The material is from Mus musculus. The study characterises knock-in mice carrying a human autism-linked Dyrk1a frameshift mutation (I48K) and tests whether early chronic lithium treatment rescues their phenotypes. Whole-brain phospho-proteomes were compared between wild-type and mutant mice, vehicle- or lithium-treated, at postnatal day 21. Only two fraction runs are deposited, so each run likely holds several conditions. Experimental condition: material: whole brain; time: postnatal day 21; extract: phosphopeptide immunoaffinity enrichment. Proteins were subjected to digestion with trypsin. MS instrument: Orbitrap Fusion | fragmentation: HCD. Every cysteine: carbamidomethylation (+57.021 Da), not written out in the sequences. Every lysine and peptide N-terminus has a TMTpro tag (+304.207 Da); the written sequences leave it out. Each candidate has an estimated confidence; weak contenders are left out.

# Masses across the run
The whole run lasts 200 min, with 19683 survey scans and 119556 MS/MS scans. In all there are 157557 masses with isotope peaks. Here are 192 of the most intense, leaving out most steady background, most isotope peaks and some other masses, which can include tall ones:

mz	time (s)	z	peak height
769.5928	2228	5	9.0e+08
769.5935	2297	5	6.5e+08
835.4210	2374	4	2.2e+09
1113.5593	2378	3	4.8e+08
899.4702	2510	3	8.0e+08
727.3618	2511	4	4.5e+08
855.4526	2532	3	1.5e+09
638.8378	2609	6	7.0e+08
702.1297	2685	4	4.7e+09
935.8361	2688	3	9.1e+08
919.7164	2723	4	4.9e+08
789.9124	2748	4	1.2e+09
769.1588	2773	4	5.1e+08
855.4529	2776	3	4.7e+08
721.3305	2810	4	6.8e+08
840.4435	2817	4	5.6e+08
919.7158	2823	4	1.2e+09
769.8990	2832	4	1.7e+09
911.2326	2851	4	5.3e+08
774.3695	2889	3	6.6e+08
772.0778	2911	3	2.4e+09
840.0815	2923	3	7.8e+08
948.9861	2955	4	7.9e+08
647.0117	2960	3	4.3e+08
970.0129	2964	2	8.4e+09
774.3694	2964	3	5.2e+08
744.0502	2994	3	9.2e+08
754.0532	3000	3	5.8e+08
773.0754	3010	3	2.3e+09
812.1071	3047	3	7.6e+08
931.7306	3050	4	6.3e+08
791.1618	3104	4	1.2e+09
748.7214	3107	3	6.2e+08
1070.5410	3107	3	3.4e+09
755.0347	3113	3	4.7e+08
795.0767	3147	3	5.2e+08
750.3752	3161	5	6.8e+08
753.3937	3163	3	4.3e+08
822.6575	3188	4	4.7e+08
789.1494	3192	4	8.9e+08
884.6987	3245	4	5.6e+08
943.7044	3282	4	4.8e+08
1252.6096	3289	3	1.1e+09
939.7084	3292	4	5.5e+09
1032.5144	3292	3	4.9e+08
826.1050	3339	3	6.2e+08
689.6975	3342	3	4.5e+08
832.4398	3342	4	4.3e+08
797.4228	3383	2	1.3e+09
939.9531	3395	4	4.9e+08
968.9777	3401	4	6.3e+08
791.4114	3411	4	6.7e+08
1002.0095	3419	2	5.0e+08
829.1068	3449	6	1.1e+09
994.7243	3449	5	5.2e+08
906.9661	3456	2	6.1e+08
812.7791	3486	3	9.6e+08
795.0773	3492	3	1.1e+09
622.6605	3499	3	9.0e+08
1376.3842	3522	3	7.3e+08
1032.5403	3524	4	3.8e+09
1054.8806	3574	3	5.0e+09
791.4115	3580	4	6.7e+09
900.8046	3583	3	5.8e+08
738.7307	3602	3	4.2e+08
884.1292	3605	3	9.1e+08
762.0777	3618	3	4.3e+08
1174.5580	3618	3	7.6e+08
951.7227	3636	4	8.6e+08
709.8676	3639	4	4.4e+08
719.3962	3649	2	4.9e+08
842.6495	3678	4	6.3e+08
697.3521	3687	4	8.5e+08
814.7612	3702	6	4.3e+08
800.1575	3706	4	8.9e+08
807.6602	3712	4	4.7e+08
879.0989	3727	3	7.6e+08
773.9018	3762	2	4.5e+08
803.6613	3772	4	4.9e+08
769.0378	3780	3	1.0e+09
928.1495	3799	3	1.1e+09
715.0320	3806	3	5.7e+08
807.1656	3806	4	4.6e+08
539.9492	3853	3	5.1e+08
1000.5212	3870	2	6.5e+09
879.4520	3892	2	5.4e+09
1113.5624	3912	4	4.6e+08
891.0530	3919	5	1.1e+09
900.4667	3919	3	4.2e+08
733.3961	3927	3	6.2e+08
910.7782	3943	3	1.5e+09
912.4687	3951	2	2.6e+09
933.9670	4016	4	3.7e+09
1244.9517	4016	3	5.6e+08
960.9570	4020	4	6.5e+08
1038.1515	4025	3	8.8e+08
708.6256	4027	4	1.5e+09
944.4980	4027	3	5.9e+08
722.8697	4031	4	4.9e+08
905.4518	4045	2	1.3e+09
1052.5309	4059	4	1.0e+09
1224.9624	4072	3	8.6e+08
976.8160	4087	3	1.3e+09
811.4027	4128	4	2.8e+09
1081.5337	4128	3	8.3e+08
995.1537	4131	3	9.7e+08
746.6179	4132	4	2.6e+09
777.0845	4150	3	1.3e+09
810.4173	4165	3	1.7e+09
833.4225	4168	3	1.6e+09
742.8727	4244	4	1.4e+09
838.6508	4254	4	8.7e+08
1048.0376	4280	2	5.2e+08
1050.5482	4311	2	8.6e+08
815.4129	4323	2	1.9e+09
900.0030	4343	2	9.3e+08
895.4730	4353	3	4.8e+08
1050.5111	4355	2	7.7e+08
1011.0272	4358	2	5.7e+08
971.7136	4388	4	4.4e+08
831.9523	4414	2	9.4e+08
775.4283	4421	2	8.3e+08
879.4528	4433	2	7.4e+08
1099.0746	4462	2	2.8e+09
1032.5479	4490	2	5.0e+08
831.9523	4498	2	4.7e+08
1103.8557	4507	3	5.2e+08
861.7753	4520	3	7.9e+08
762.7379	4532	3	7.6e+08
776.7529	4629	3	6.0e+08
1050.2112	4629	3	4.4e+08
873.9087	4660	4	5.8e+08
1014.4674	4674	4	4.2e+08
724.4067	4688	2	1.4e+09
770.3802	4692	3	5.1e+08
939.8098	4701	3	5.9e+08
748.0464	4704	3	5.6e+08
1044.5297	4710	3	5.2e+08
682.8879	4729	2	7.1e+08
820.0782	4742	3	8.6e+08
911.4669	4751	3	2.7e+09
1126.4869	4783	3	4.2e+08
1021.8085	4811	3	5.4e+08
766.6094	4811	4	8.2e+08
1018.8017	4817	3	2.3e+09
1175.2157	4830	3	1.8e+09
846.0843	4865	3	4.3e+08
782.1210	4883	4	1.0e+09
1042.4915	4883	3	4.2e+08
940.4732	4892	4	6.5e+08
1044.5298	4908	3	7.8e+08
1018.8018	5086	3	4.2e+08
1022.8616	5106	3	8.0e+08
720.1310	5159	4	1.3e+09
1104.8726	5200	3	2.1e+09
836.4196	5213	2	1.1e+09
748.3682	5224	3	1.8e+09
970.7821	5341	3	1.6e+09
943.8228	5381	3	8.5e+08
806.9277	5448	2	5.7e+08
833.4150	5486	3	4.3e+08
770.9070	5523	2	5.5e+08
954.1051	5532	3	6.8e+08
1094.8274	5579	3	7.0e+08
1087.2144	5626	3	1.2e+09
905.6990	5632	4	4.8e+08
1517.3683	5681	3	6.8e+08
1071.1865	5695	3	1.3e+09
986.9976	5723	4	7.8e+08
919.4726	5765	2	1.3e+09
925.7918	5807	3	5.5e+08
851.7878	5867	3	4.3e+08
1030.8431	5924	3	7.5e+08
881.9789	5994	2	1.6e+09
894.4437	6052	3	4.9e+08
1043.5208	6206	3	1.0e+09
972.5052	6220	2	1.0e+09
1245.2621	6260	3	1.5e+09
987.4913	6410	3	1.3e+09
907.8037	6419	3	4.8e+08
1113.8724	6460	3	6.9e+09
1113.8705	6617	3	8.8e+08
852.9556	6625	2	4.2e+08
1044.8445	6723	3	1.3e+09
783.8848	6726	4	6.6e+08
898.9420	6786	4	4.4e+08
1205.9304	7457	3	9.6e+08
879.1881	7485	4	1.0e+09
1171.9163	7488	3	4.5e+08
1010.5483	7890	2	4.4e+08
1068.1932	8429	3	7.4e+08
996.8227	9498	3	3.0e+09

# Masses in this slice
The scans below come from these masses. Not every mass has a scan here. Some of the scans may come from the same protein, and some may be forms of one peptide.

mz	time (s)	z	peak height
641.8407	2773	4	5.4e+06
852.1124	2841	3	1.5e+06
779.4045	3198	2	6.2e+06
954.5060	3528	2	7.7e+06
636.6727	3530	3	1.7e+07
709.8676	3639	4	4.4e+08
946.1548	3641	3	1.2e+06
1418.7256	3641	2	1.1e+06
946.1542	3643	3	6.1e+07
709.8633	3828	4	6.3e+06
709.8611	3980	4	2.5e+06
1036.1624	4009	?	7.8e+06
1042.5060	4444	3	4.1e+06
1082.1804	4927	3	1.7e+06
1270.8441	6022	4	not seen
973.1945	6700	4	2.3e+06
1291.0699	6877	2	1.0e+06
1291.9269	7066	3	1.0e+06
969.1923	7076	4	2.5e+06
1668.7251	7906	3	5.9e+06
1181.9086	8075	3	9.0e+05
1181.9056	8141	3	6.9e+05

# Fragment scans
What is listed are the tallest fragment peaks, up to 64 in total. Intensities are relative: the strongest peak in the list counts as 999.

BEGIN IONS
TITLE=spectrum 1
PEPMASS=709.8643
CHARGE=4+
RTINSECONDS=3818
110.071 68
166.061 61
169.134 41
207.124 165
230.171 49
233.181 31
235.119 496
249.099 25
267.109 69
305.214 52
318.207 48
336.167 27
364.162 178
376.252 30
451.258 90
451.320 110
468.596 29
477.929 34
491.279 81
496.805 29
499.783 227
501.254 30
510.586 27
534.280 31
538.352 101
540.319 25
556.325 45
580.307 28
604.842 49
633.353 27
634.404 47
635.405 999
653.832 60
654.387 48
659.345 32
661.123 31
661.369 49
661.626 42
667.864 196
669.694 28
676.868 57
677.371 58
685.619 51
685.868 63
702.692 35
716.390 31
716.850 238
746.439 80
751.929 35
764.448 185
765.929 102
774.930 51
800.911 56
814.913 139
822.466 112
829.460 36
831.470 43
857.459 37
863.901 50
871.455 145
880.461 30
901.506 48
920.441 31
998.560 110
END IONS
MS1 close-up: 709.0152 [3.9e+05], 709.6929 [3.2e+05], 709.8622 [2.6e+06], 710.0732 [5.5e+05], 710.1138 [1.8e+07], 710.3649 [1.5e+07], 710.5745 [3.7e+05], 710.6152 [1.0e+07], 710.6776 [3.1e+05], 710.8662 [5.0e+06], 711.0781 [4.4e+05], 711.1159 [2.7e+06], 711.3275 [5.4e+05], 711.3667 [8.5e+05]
Annotated peaks:
m/z 451.32: y1+
m/z 538.35: y2+
m/z 635.41: y3+
m/z 318.21: y3++
m/z 764.45: y4+
m/z 901.51: y5+
m/z 451.26: y5++
m/z 998.56: y6+
m/z 499.78: y6++
m/z 556.33: y7++
m/z 654.39: y9++
m/z 376.25: b1+
m/z 746.44: y4-H2O+
m/z 496.81: b4-NH3++
m/z 580.31: b5-NH3++
m/z 207.12: internal-PH-CO
m/z 235.12: internal-PH
m/z 249.10: internal-HE-H2O
m/z 267.11: internal-HE
m/z 364.16: internal-PHE
m/z 110.07: H immonium
m/z 305.21: intact tag
Possible peptides:
#1 ANSKS[Phospho]EGS[Phospho]PVLPHEPSK (prob. 50%)
#2 ANS[Phospho]KSEGS[Phospho]PVLPHEPSK (prob. 40%)
#3 ANS[Phospho]KS[Phospho]EGSPVLPHEPSK (prob. 5%)
Same sequence; the site is what is uncertain.
Protein: Traf2 and NCK-interacting protein kinase (Tnik, P83510)

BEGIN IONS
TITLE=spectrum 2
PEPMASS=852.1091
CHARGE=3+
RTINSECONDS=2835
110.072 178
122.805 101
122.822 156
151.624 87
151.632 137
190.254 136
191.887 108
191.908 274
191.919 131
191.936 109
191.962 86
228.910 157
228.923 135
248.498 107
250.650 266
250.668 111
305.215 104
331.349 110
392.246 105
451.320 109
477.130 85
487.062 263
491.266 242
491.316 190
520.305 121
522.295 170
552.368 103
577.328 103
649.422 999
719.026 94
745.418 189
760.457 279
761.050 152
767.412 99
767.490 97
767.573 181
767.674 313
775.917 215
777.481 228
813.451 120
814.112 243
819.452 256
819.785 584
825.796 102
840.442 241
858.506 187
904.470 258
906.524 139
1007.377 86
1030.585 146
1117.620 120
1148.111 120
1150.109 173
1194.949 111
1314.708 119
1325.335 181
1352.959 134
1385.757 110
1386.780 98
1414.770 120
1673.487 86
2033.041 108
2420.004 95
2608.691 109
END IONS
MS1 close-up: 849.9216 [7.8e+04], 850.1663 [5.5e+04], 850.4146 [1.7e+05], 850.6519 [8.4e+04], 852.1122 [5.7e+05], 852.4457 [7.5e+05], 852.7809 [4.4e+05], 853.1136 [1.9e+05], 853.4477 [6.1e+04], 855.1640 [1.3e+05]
Annotated peaks:
m/z 451.32: y1+
m/z 552.37: y2+
m/z 649.42: y3+
m/z 777.48: y4+
m/z 906.52: y5+
m/z 522.30: y6++
m/z 392.25: b1+
m/z 520.31: b2+
m/z 577.33: b3+
m/z 745.42: b5+
m/z 858.51: b6+
m/z 1030.59: b8+
m/z 1117.62: b9+
m/z 760.46: y4-NH3+
m/z 1314.71: b11-H3PO4+
m/z 775.92: b13-H3PO4++
m/z 840.44: b14-H3PO4++
m/z 904.47: b15-H3PO4++
m/z 819.45: parent-H3PO4+++
m/z 110.07: H immonium
m/z 305.22: intact tag
m/z 819.79: parent-H3PO4+++ isotope
Possible peptides:
#1 SQGPALTASQS[Phospho]VHEQPTK (prob. 95%)
Protein: Traf2 and NCK-interacting protein kinase (Tnik, P83510)

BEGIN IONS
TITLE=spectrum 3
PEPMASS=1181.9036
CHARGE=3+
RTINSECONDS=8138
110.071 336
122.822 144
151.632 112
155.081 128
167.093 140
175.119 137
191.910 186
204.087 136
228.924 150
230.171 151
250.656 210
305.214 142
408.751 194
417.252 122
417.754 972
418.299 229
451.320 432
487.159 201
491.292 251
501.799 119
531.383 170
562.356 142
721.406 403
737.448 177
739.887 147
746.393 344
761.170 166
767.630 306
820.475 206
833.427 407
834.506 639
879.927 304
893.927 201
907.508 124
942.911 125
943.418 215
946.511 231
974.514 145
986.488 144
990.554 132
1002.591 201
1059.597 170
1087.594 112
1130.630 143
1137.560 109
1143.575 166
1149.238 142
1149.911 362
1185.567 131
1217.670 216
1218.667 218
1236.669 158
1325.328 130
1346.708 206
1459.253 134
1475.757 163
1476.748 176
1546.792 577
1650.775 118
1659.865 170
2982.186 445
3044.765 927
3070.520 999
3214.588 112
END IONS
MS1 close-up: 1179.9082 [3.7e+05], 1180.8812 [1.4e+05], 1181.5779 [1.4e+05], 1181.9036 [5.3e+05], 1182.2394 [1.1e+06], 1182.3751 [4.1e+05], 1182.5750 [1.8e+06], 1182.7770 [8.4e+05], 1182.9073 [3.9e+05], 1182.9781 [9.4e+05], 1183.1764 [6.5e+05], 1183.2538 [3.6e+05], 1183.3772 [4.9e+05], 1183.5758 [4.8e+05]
Annotated peaks:
m/z 175.12: y1+
m/z 746.39: y6+
m/z 833.43: y7+
m/z 946.51: y8+
m/z 1059.60: y9+
m/z 1130.63: y10+
m/z 1217.67: y11+
m/z 1346.71: y12+
m/z 1475.76: y13+
m/z 1546.79: y14+
m/z 1659.87: y15+
m/z 418.30: b1+
m/z 531.38: b2+
m/z 1185.57: b8+
m/z 942.91: b15++
m/z 974.51: b7-H3PO4+
m/z 1087.59: b8-H3PO4+
m/z 893.93: b15-H3PO4++
m/z 1149.24: parent-H3PO4+++
m/z 110.07: H immonium
m/z 305.21: intact tag
m/z 943.42: b15++ isotope
m/z 1218.67: y11+ isotope
m/z 1476.75: y13+ isotope
Possible peptides:
#1 LLGSS[Phospho]DDLSSDSEGHIAEESALLSPQQAFR (prob. 60%)
#2 LLGS[Phospho]SDDLSSDSEGHIAEESALLSPQQAFR (prob. 40%)
Same sequence; the site is what is uncertain.
Protein: TBC1 domain family member 1 (Tbc1d1, Q60949)

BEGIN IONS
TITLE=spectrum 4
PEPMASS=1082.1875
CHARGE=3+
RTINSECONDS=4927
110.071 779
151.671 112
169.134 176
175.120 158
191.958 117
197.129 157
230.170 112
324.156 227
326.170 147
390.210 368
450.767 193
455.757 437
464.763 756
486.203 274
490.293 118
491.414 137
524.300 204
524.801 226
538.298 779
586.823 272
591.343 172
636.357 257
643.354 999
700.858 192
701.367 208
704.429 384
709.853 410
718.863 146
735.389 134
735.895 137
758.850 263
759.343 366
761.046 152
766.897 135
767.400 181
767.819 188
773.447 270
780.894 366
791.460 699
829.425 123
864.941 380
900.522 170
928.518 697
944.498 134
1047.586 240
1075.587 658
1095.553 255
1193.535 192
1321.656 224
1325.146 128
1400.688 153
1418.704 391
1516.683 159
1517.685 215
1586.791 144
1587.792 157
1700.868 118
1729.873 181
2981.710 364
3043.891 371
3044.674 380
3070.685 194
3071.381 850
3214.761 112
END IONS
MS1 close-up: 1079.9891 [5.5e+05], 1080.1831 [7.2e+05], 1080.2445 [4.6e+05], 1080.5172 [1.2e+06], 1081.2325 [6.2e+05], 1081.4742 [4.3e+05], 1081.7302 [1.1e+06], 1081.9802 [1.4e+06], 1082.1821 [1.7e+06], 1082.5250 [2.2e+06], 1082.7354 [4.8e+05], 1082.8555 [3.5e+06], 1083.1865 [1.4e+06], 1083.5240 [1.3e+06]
Annotated peaks:
m/z 175.12: y1+
m/z 390.21: y3+
m/z 643.35: y6+
m/z 1193.54: y11+
m/z 1516.68: y14+
m/z 758.85: y14++
m/z 490.29: b2+
m/z 591.34: b3+
m/z 704.43: b4+
m/z 791.46: b5+
m/z 928.52: b6+
m/z 464.76: b6++
m/z 1075.59: b7+
m/z 538.30: b7++
m/z 586.82: b8++
m/z 636.36: b9++
m/z 780.89: b11++
m/z 829.43: b12++
m/z 864.94: b13++
m/z 1095.55: y11-H3PO4+
m/z 1321.66: y13-H3PO4+
m/z 1418.70: y14-H3PO4+
m/z 709.85: y14-H3PO4++
m/z 1586.79: y16-H3PO4+
m/z 773.45: b5-H2O+
m/z 455.76: b6-H2O++
m/z 900.52: a6+
m/z 1047.59: a7+
m/z 169.13: internal-PV-CO
m/z 197.13: internal-PV
m/z 324.16: internal-PPE
m/z 326.17: internal-PVE
m/z 486.20: internal-PVEC
m/z 110.07: H immonium
m/z 1517.69: y14+ isotope
m/z 1587.79: y16-H3PO4+ isotope
Possible peptides:
#1 ANTLSHFPVECPAPPEPAQSS[Phospho]PGVSQR (prob. 80%)
#2 ANTLSHFPVECPAPPEPAQS[Phospho]SPGVSQR (prob. 20%)
Same sequence; the site is what is uncertain.
Protein: TBC1 domain family member 1 (Tbc1d1, Q60949)

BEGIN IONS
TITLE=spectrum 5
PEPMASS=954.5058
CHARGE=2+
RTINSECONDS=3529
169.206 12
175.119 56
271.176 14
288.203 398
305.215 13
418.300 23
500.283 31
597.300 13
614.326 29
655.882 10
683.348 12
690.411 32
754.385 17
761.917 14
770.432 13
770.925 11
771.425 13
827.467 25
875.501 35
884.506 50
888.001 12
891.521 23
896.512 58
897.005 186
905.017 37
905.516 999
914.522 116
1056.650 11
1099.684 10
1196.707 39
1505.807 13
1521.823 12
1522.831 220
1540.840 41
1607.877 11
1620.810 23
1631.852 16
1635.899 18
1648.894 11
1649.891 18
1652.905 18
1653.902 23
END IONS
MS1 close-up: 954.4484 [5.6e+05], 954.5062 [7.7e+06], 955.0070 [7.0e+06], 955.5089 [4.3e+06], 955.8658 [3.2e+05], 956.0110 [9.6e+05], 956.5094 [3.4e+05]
Annotated peaks:
m/z 175.12: y1+
m/z 288.20: y2+
m/z 500.28: y4+
m/z 614.33: y5+
m/z 418.30: b1+
m/z 690.41: b4+
m/z 1056.65: b7+
m/z 1620.81: b12+
m/z 271.18: y2-NH3+
m/z 597.30: y5-NH3+
m/z 683.35: y6-H3PO4+
m/z 754.39: y7-H3PO4+
m/z 770.43: b5-NH3+
m/z 1196.71: b9-H3PO4+
m/z 655.88: b10-H3PO4++
m/z 1522.83: b12-H3PO4+
m/z 761.92: b12-H3PO4++
m/z 905.52: parent-H3PO4++
m/z 305.22: intact tag
Possible peptides:
#1 LGSQPIRAS[Phospho]NPDLR (prob. 99%)
Protein: Traf2 and NCK-interacting protein kinase (Tnik, P83510)

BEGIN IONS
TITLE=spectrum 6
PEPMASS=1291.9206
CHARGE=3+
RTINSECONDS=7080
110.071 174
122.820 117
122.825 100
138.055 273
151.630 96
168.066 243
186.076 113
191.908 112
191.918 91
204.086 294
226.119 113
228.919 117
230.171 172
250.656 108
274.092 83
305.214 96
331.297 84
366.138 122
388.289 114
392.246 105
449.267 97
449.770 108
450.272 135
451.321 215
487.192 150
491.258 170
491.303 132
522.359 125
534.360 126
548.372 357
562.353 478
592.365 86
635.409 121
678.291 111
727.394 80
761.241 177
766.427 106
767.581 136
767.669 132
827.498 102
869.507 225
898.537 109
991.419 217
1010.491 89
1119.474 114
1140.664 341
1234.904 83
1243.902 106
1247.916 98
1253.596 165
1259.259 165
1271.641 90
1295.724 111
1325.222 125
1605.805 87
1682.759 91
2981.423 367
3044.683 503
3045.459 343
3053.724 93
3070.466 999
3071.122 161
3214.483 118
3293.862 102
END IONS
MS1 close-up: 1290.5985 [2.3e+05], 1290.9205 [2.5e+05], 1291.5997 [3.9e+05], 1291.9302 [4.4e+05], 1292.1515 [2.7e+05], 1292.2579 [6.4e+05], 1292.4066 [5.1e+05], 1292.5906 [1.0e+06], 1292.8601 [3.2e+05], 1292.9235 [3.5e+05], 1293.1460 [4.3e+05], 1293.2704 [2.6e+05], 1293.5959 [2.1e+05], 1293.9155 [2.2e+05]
Annotated peaks:
m/z 678.29: y5+
m/z 991.42: y8+
m/z 1119.47: y9+
m/z 1682.76: y15+
m/z 392.25: b1+
m/z 727.39: b4+
m/z 1259.26: parent-H3PO4+++
m/z 110.07: H immonium
m/z 305.21: intact tag
Possible peptides:
#1 SSTFS[Phospho]SFDNDIENHLIGGHNVVQPTDMEENR (prob. 40%)
#2 SSTFSS[Phospho]FDNDIENHLIGGHNVVQPTDMEENR (prob. 15%)
Same sequence; the site is what is uncertain.
Protein: TBC1 domain family member 1 (Tbc1d1, Q60949), if the peptide is right

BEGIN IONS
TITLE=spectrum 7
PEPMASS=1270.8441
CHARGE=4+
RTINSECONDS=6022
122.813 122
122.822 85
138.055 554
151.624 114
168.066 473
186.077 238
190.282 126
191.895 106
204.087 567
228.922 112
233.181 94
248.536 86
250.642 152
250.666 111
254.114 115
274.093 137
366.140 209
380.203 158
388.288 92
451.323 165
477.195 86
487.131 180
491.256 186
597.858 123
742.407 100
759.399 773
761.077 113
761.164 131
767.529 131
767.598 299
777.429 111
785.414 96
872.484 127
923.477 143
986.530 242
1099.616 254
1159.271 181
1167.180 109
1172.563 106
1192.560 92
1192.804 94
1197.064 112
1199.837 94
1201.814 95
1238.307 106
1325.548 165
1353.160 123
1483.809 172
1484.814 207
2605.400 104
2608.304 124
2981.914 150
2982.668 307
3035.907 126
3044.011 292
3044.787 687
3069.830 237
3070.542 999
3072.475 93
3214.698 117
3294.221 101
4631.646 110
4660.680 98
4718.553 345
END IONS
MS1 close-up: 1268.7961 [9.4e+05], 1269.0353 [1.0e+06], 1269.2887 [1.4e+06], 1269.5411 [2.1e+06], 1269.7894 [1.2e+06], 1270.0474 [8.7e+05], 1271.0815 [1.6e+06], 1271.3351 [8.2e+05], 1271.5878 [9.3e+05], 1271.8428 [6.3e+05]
Annotated peaks:
m/z 759.40: y7+
m/z 380.20: y7++
m/z 872.48: y8+
m/z 986.53: y9+
m/z 1099.62: y10+
m/z 1483.81: y14+
m/z 742.41: y14++
m/z 597.86: b5++
m/z 777.43: b8++
m/z 923.48: b10++
m/z 250.67: b2-H2O++
m/z 1484.81: y14+ isotope
Possible peptides:
#1 RGEKDETEYEYSGSEEEEEENDS[Phospho]GEPSSILNLPGESTLR selected as M+1 (prob. 20%)
#2 RGEKDETEYEYSGS[Phospho]EEEEEENDSGEPSSILNLPGESTLR selected as M+1 (prob. 15%)
#3 RGEKDETEYEYS[Phospho]GSEEEEEENDSGEPSSILNLPGESTLR selected as M+1 (prob. 15%)
#4 RGEKDETEYEY[Phospho]SGSEEEEEENDSGEPSSILNLPGESTLR selected as M+1 (prob. 5%)
Same sequence; the site is what is uncertain.
Protein: Traf2 and NCK-interacting protein kinase (Tnik, P83510), if the peptide is right

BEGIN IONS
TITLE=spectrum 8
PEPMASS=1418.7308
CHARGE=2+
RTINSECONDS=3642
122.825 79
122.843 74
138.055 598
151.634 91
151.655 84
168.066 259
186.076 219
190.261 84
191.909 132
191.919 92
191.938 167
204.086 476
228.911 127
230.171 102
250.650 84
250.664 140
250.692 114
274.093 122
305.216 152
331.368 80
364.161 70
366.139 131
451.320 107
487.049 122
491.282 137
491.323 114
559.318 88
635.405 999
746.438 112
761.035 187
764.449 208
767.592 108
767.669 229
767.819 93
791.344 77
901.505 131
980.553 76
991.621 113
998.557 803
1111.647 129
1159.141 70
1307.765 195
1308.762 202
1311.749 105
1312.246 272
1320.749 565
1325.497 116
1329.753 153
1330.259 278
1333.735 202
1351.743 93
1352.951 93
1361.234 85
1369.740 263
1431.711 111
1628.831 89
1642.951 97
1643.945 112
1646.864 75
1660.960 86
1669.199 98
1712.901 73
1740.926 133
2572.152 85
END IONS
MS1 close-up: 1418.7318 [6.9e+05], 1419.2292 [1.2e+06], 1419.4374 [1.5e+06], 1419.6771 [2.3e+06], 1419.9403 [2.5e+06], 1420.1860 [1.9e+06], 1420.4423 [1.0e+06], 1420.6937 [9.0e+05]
Annotated peaks:
m/z 451.32: y1+
m/z 635.41: y3+
m/z 764.45: y4+
m/z 901.51: y5+
m/z 998.56: y6+
m/z 1111.65: y7+
m/z 1307.77: y9+
m/z 746.44: y4-H2O+
m/z 980.55: y6-H2O+
m/z 559.32: b3-H3PO4+
m/z 991.62: b4-H3PO4+
m/z 1431.71: b8-H3PO4+
m/z 1740.93: b11-H3PO4+
m/z 1369.74: parent-H3PO4++
m/z 364.16: internal-PHE
m/z 305.22: intact tag
m/z 1308.76: y9+ isotope
Possible peptides:
#1 ANS[Phospho]KSEGS[Phospho]PVLPHEPSK (prob. 75%)
#2 ANSKS[Phospho]EGS[Phospho]PVLPHEPSK (prob. 10%)
#3 ANS[Phospho]KS[Phospho]EGSPVLPHEPSK (prob. 10%)
Same sequence; the site is what is uncertain.
Protein: Traf2 and NCK-interacting protein kinase (Tnik, P83510)

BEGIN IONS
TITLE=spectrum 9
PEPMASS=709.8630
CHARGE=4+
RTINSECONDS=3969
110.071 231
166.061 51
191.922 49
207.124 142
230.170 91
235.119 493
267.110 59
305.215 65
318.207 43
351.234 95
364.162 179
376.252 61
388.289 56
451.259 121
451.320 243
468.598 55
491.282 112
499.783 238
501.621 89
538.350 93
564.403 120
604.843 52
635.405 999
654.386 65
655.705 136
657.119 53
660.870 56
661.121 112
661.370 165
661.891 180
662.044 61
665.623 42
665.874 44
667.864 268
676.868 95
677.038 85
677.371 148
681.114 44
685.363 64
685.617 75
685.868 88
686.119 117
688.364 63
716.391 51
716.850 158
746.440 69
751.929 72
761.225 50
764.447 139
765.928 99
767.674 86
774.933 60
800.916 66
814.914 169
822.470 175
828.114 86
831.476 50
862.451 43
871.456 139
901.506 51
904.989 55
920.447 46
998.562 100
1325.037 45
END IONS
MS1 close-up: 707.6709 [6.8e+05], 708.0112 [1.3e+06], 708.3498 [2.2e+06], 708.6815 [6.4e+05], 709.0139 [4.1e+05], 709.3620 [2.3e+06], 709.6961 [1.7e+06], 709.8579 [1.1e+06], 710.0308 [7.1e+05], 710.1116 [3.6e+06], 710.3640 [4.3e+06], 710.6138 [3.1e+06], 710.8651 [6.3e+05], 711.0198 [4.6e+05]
Annotated peaks:
m/z 451.32: y1+
m/z 538.35: y2+
m/z 635.41: y3+
m/z 318.21: y3++
m/z 764.45: y4+
m/z 901.51: y5+
m/z 451.26: y5++
m/z 998.56: y6+
m/z 499.78: y6++
m/z 654.39: y9++
m/z 376.25: b1+
m/z 746.44: y4-H2O+
m/z 364.16: internal-PHE
m/z 110.07: H immonium
m/z 305.22: intact tag
Possible peptides:
#1 ANSKS[Phospho]EGS[Phospho]PVLPHEPSK (prob. 45%)
#2 ANS[Phospho]KSEGS[Phospho]PVLPHEPSK (prob. 45%)
#3 ANS[Phospho]KS[Phospho]EGSPVLPHEPSK (prob. 5%)
Same sequence; the site is what is uncertain.
Protein: Traf2 and NCK-interacting protein kinase (Tnik, P83510)

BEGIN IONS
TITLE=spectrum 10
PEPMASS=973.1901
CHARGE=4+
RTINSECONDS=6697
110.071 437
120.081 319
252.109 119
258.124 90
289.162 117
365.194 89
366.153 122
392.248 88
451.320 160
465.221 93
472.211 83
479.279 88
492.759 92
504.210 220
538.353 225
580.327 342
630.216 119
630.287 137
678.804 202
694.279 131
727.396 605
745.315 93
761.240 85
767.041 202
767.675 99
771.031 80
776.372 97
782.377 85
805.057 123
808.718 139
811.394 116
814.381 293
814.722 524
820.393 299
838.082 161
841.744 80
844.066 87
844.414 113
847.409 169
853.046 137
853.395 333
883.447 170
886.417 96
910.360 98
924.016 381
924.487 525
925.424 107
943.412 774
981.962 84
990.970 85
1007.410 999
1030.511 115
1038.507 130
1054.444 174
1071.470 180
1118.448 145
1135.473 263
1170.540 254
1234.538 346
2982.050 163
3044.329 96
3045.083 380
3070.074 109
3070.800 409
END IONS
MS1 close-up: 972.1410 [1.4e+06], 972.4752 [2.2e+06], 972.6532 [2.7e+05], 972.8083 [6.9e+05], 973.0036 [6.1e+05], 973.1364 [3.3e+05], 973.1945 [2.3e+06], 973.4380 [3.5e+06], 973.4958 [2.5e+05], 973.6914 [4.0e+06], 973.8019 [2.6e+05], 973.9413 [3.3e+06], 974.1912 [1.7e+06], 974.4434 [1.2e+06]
Annotated peaks:
m/z 289.16: y2+
m/z 694.28: y5+
m/z 910.36: y7+
m/z 1007.41: y8+
m/z 504.21: y8++
m/z 1135.47: y9+
m/z 1234.54: y10+
m/z 392.25: b1+
m/z 479.28: b2+
m/z 580.33: b3+
m/z 727.40: b4+
m/z 853.05: b20+++
m/z 630.29: y5-CH4SO+
m/z 745.32: y6-CH4SO+
m/z 943.41: y8-CH4SO+
m/z 472.21: y8-CH4SO++
m/z 1071.47: y9-CH4SO+
m/z 1118.45: y9-NH3+
m/z 1170.54: y10-CH4SO+
m/z 883.45: b6-H3PO4+
m/z 1030.51: b7-H3PO4+
m/z 990.97: b15-H3PO4++
m/z 252.11: internal-GGH
m/z 365.19: internal-NHL
m/z 366.15: internal-GGHN
m/z 110.07: H immonium
m/z 120.08: F immonium
Possible peptides:
#1 SSTFS[Phospho]SFDNDIENHLIGGHNVVQPTDM[Oxidation]EENR (prob. 50%)
#2 SSTFSS[Phospho]FDNDIENHLIGGHNVVQPTDM[Oxidation]EENR (prob. 35%)
Same sequence; the site is what is uncertain.
Protein: TBC1 domain family member 1 (Tbc1d1, Q60949)

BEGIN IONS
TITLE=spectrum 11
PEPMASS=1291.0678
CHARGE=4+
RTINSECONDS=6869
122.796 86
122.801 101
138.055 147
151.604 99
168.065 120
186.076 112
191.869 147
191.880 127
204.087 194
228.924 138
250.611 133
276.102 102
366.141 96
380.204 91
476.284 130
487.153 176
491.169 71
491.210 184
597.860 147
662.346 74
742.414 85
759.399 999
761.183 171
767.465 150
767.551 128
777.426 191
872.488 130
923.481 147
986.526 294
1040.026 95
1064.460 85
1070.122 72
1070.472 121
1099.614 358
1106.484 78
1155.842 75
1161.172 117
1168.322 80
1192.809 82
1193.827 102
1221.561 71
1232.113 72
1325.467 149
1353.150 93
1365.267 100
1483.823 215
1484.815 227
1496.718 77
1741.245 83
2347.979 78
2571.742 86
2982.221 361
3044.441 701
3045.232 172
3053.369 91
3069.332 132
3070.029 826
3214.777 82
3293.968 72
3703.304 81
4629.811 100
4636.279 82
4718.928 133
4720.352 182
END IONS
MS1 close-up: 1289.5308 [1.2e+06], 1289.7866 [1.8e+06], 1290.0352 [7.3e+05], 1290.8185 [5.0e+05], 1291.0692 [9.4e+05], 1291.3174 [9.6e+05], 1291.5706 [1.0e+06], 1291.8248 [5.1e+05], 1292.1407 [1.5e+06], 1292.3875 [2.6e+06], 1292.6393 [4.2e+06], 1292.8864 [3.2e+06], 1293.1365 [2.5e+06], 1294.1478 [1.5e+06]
Annotated peaks:
m/z 476.28: y4+
m/z 662.35: y6+
m/z 759.40: y7+
m/z 380.20: y7++
m/z 872.49: y8+
m/z 986.53: y9+
m/z 1099.61: y10+
m/z 1483.82: y14+
m/z 742.41: y14++
m/z 597.86: b5++
m/z 777.43: b8++
m/z 923.48: b10++
m/z 1070.12: b21+++
m/z 1040.03: b12-NH3++
m/z 1484.82: y14+ isotope
Possible peptides:
#1 RGEKDETEYEYSGS[Phospho]EEEEEENDS[Phospho]GEPSSILNLPGESTLR selected as M+2 (prob. 20%)
#2 RGEKDETEYEYS[Phospho]GS[Phospho]EEEEEENDSGEPSSILNLPGESTLR selected as M+2 (prob. 20%)
#3 RGEKDETEYEYS[Phospho]GSEEEEEENDS[Phospho]GEPSSILNLPGESTLR selected as M+2 (prob. 20%)
#4 RGEKDETEYEY[Phospho]SGS[Phospho]EEEEEENDSGEPSSILNLPGESTLR selected as M+2 (prob. 10%)
Same sequence; the site is what is uncertain.
Protein: Traf2 and NCK-interacting protein kinase (Tnik, P83510), if the peptide is right

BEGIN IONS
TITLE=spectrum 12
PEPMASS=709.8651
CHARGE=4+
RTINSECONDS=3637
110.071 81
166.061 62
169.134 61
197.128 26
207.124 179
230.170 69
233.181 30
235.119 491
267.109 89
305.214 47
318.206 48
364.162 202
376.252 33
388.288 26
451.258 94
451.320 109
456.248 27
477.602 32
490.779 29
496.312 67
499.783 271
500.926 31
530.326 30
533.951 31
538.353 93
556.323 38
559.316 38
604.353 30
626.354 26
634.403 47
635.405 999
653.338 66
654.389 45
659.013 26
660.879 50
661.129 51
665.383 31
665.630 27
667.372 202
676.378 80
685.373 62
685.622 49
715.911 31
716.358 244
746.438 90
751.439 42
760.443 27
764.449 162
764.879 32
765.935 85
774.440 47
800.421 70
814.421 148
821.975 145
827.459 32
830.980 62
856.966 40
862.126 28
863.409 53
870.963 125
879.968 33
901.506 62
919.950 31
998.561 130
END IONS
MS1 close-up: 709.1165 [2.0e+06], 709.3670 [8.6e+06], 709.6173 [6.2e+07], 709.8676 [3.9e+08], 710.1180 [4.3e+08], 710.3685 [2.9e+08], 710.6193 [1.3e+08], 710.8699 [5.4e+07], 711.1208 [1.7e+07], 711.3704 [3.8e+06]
Annotated peaks:
m/z 451.32: y1+
m/z 538.35: y2+
m/z 635.41: y3+
m/z 318.21: y3++
m/z 764.45: y4+
m/z 901.51: y5+
m/z 451.26: y5++
m/z 998.56: y6+
m/z 499.78: y6++
m/z 556.32: y7++
m/z 654.39: y9++
m/z 376.25: b1+
m/z 653.34: b6++
m/z 863.41: b10++
m/z 919.95: b11++
m/z 746.44: y4-H2O+
m/z 490.78: y6-H2O++
m/z 559.32: b3-H3PO4+
m/z 496.31: b4-H3PO4++
m/z 604.35: b6-H3PO4++
m/z 716.36: b8-H3PO4++
m/z 764.88: b9-H3PO4++
m/z 814.42: b10-H3PO4++
m/z 870.96: b11-H3PO4++
m/z 685.37: parent-H3PO4++++
m/z 169.13: internal-PV-CO
m/z 197.13: internal-PV
m/z 207.12: internal-PH-CO
m/z 235.12: internal-PH
m/z 267.11: internal-HE
m/z 364.16: internal-PHE
m/z 110.07: H immonium
m/z 305.21: intact tag
m/z 685.62: parent-H3PO4++++ isotope
Possible peptides:
#1 ANS[Phospho]KSEGS[Phospho]PVLPHEPSK (prob. 95%)
Protein: Traf2 and NCK-interacting protein kinase (Tnik, P83510)

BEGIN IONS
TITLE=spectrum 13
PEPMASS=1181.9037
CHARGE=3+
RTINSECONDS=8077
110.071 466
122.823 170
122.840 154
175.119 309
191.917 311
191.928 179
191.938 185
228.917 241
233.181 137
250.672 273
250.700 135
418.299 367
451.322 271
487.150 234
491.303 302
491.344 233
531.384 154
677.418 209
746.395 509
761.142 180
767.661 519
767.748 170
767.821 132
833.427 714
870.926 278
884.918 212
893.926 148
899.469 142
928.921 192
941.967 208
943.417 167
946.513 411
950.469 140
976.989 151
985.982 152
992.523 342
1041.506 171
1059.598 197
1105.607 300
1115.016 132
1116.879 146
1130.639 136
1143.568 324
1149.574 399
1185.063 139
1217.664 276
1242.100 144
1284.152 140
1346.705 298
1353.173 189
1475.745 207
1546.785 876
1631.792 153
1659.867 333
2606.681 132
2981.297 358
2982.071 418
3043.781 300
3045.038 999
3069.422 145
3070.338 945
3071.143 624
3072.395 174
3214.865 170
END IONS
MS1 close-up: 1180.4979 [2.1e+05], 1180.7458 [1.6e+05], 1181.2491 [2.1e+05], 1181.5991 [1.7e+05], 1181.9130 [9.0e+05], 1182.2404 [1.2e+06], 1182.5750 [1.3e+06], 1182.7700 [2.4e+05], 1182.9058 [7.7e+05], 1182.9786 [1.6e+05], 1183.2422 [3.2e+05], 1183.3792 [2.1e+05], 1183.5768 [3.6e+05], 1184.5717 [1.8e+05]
Annotated peaks:
m/z 175.12: y1+
m/z 746.40: y6+
m/z 833.43: y7+
m/z 946.51: y8+
m/z 1059.60: y9+
m/z 1130.64: y10+
m/z 1217.66: y11+
m/z 1346.71: y12+
m/z 1475.75: y13+
m/z 1546.79: y14+
m/z 1659.87: y15+
m/z 418.30: b1+
m/z 531.38: b2+
m/z 992.52: b7+
m/z 1105.61: b8+
m/z 893.93: b15-H3PO4++
m/z 950.47: b16-H3PO4++
m/z 985.98: b17-H3PO4++
m/z 110.07: H immonium
Possible peptides:
#1 LLGSSDDLSS[Phospho]DSEGHIAEESALLSPQQAFR (prob. 35%)
#2 LLGSSDDLS[Phospho]SDSEGHIAEESALLSPQQAFR (prob. 30%)
#3 LLGSSDDLSSDS[Phospho]EGHIAEESALLSPQQAFR (prob. 30%)
Same sequence; the site is what is uncertain.
Protein: TBC1 domain family member 1 (Tbc1d1, Q60949)

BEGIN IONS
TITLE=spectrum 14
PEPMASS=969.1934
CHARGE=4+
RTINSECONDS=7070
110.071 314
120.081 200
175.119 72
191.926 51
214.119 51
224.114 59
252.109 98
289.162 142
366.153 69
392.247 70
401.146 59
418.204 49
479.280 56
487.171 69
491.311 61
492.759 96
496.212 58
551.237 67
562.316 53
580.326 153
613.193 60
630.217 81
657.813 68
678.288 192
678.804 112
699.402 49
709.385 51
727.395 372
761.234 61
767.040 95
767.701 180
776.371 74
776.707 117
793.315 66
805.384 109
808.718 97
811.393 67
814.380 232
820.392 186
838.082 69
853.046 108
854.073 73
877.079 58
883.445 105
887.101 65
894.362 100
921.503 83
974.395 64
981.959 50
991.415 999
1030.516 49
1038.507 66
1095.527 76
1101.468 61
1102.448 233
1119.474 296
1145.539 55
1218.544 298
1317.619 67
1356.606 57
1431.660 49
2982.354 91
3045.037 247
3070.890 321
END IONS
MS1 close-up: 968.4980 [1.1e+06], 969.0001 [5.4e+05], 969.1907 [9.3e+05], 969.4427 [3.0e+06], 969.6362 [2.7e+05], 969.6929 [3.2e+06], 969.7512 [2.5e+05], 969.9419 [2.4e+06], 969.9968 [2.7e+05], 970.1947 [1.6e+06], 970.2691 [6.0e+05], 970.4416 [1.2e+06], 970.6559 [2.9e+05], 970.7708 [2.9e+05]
Annotated peaks:
m/z 175.12: y1+
m/z 289.16: y2+
m/z 418.20: y3+
m/z 678.29: y5+
m/z 793.32: y6+
m/z 894.36: y7+
m/z 991.42: y8+
m/z 496.21: y8++
m/z 1119.47: y9+
m/z 1218.54: y10+
m/z 1317.62: y11+
m/z 1431.66: y12+
m/z 392.25: b1+
m/z 479.28: b2+
m/z 580.33: b3+
m/z 727.40: b4+
m/z 853.05: b20+++
m/z 974.40: y8-NH3+
m/z 1101.47: y9-H2O+
m/z 1102.45: y9-NH3+
m/z 551.24: y9-H2O++
m/z 562.32: b3-H2O+
m/z 709.39: b4-H2O+
m/z 883.45: b6-H3PO4+
m/z 1030.52: b7-H3PO4+
m/z 1145.54: b8-H3PO4+
m/z 699.40: a4+
m/z 214.12: internal-NV
m/z 224.11: internal-NH-CO
m/z 252.11: internal-NH
m/z 366.15: internal-GGHN
m/z 110.07: H immonium
m/z 120.08: F immonium
Possible peptides:
#1 SSTFSS[Phospho]FDNDIENHLIGGHNVVQPTDMEENR (prob. 70%)
#2 SSTFS[Phospho]SFDNDIENHLIGGHNVVQPTDMEENR (prob. 30%)
Same sequence; the site is what is uncertain.
Protein: TBC1 domain family member 1 (Tbc1d1, Q60949)

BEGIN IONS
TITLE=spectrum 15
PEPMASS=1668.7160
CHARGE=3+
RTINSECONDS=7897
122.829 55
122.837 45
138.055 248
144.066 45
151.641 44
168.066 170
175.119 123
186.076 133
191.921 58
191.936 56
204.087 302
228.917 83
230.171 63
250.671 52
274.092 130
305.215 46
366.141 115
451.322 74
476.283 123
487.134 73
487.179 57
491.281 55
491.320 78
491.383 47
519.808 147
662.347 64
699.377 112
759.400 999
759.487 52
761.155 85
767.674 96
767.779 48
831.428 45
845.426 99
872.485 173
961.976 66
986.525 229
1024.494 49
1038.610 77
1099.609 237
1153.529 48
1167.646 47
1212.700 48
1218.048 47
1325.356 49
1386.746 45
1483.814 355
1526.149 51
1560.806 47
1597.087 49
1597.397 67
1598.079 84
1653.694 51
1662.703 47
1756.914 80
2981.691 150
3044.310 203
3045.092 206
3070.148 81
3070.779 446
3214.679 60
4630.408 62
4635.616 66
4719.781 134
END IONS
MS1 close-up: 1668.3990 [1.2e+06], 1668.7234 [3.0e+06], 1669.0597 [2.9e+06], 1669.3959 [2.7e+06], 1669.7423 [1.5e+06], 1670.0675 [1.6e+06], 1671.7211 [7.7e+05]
Annotated peaks:
m/z 175.12: y1+
m/z 476.28: y4+
m/z 662.35: y6+
m/z 759.40: y7+
m/z 872.49: y8+
m/z 986.53: y9+
m/z 1099.61: y10+
m/z 1212.70: y11+
m/z 1386.75: y13+
m/z 1483.81: y14+
m/z 1756.91: y17+
m/z 491.28: b2+
m/z 1038.61: b4+
m/z 519.81: b4++
m/z 1167.65: b5+
m/z 699.38: b7++
m/z 1560.81: b8+
m/z 845.43: b9++
m/z 1662.70: parent-NH3+++
m/z 305.22: intact tag
Possible peptides:
#1 GEKDETEYEYS[Phospho]GS[Phospho]EEEEEENDSGEPSSILNLPGESTLR selected as M+1 (prob. 30%)
#2 GEKDETEYEYS[Phospho]GS[Phospho]EEEEEEN[Deamidated]DSGEPSSILNLPGESTLR (prob. 20%)
#3 GEKDETEYEY[Phospho]SGS[Phospho]EEEEEENDSGEPSSILNLPGESTLR selected as M+1 (prob. 20%)
#4 GEKDETEYEY[Phospho]S[Phospho]GSEEEEEENDSGEPSSILNLPGESTLR selected as M+1 (prob. 15%)
Protein: Traf2 and NCK-interacting protein kinase (Tnik, P83510), if the peptide is right

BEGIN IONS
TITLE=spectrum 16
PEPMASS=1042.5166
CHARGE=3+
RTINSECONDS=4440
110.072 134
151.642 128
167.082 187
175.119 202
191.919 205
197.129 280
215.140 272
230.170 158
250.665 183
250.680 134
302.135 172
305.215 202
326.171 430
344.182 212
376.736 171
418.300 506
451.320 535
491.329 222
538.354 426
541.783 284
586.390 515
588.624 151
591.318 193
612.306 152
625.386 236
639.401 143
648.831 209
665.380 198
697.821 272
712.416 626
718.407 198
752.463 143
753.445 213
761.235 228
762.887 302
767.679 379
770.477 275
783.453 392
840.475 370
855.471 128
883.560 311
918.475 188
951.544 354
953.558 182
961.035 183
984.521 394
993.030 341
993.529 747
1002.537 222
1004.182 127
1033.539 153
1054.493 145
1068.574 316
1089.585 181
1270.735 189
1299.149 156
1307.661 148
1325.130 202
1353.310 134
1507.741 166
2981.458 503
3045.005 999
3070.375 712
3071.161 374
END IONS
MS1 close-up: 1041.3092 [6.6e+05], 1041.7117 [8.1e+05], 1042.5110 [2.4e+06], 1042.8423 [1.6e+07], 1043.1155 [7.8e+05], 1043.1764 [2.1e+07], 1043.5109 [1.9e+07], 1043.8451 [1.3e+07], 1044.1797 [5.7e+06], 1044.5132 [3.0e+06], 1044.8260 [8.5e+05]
Annotated peaks:
m/z 451.32: y1+
m/z 538.35: y2+
m/z 639.40: y3+
m/z 753.45: y4+
m/z 840.48: y5+
m/z 953.56: y6+
m/z 718.41: b4+
m/z 855.47: b5+
m/z 697.82: b10++
m/z 541.78: b8-H3PO4++
m/z 591.32: b9-H3PO4++
m/z 648.83: b10-H3PO4++
m/z 762.89: b12-H3PO4++
m/z 302.14: internal-SVD
m/z 110.07: H immonium
m/z 305.22: intact tag
Possible peptides:
#1 GLQDHS[Phospho]ASVDLDSSTSSTLSNTSK (prob. 65%)
#2 GLQDHSAS[Phospho]VDLDSSTSSTLSNTSK (prob. 30%)
Same sequence; the site is what is uncertain.
Protein: TBC1 domain family member 1 (Tbc1d1, Q60949)

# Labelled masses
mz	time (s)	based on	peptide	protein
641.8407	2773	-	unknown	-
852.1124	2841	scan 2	SQGPALTASQS[Phospho]VHEQPTK	Tnik
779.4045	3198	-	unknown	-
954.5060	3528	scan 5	LGSQPIRAS[Phospho]NPDLR	Tnik
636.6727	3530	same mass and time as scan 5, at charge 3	LGSQPIRAS[Phospho]NPDLR	Tnik
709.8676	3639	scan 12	ANS[Phospho]KSEGS[Phospho]PVLPHEPSK	Tnik
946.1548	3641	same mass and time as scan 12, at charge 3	ANS[Phospho]KSEGS[Phospho]PVLPHEPSK	Tnik
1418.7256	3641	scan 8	ANS[Phospho]KSEGS[Phospho]PVLPHEPSK (site uncertain)	Tnik
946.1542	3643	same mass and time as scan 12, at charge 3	ANS[Phospho]KSEGS[Phospho]PVLPHEPSK	Tnik
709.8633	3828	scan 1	ANSKS[Phospho]EGS[Phospho]PVLPHEPSK (site uncertain)	Tnik
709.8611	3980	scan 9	ANSKS[Phospho]EGS[Phospho]PVLPHEPSK (site uncertain)	Tnik
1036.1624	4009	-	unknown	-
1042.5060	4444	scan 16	GLQDHS[Phospho]ASVDLDSSTSSTLSNTSK (site uncertain)	Tbc1d1
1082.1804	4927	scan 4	ANTLSHFPVECPAPPEPAQSS[Phospho]PGVSQR (site uncertain)	Tbc1d1
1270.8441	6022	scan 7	RGEKDETEYEYSGSEEEEEENDS[Phospho]GEPSSILNLPGESTLR selected as M+1 (only a guess)	Tnik, if the peptide is right
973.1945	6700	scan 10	SSTFS[Phospho]SFDNDIENHLIGGHNVVQPTDM[Oxidation]EENR (site uncertain)	Tbc1d1
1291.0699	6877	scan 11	RGEKDETEYEYSGS[Phospho]EEEEEENDS[Phospho]GEPSSILNLPGESTLR selected as M+2 (only a guess)	Tnik, if the peptide is right
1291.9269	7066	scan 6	SSTFS[Phospho]SFDNDIENHLIGGHNVVQPTDMEENR (only a guess)	Tbc1d1, if the peptide is right
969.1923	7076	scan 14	SSTFSS[Phospho]FDNDIENHLIGGHNVVQPTDMEENR (site uncertain)	Tbc1d1
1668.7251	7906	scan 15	GEKDETEYEYS[Phospho]GS[Phospho]EEEEEENDSGEPSSILNLPGESTLR selected as M+1 (only a guess)	Tnik, if the peptide is right
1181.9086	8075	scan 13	LLGSSDDLSS[Phospho]DSEGHIAEESALLSPQQAFR (site uncertain)	Tbc1d1
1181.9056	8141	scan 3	LLGSS[Phospho]DDLSSDSEGHIAEESALLSPQQAFR (site uncertain)	Tbc1d1

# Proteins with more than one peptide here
- Scans 1, 2, 5, 8, 9 and 12: 3 peptides of Traf2 and NCK-interacting protein kinase (Tnik, P83510). These scans cover residues 571-588, 670-683 and 733-749 of its 1323 residues. Scans 7, 11 and 15 may belong here too.
- Scans 3, 4, 10, 13, 14 and 16: 4 peptides of TBC1 domain family member 1 (Tbc1d1, Q60949). These scans cover residues 251-281, 514-537, 556-585 and 588-614 of its 1255 residues. Scan 6 may belong here too.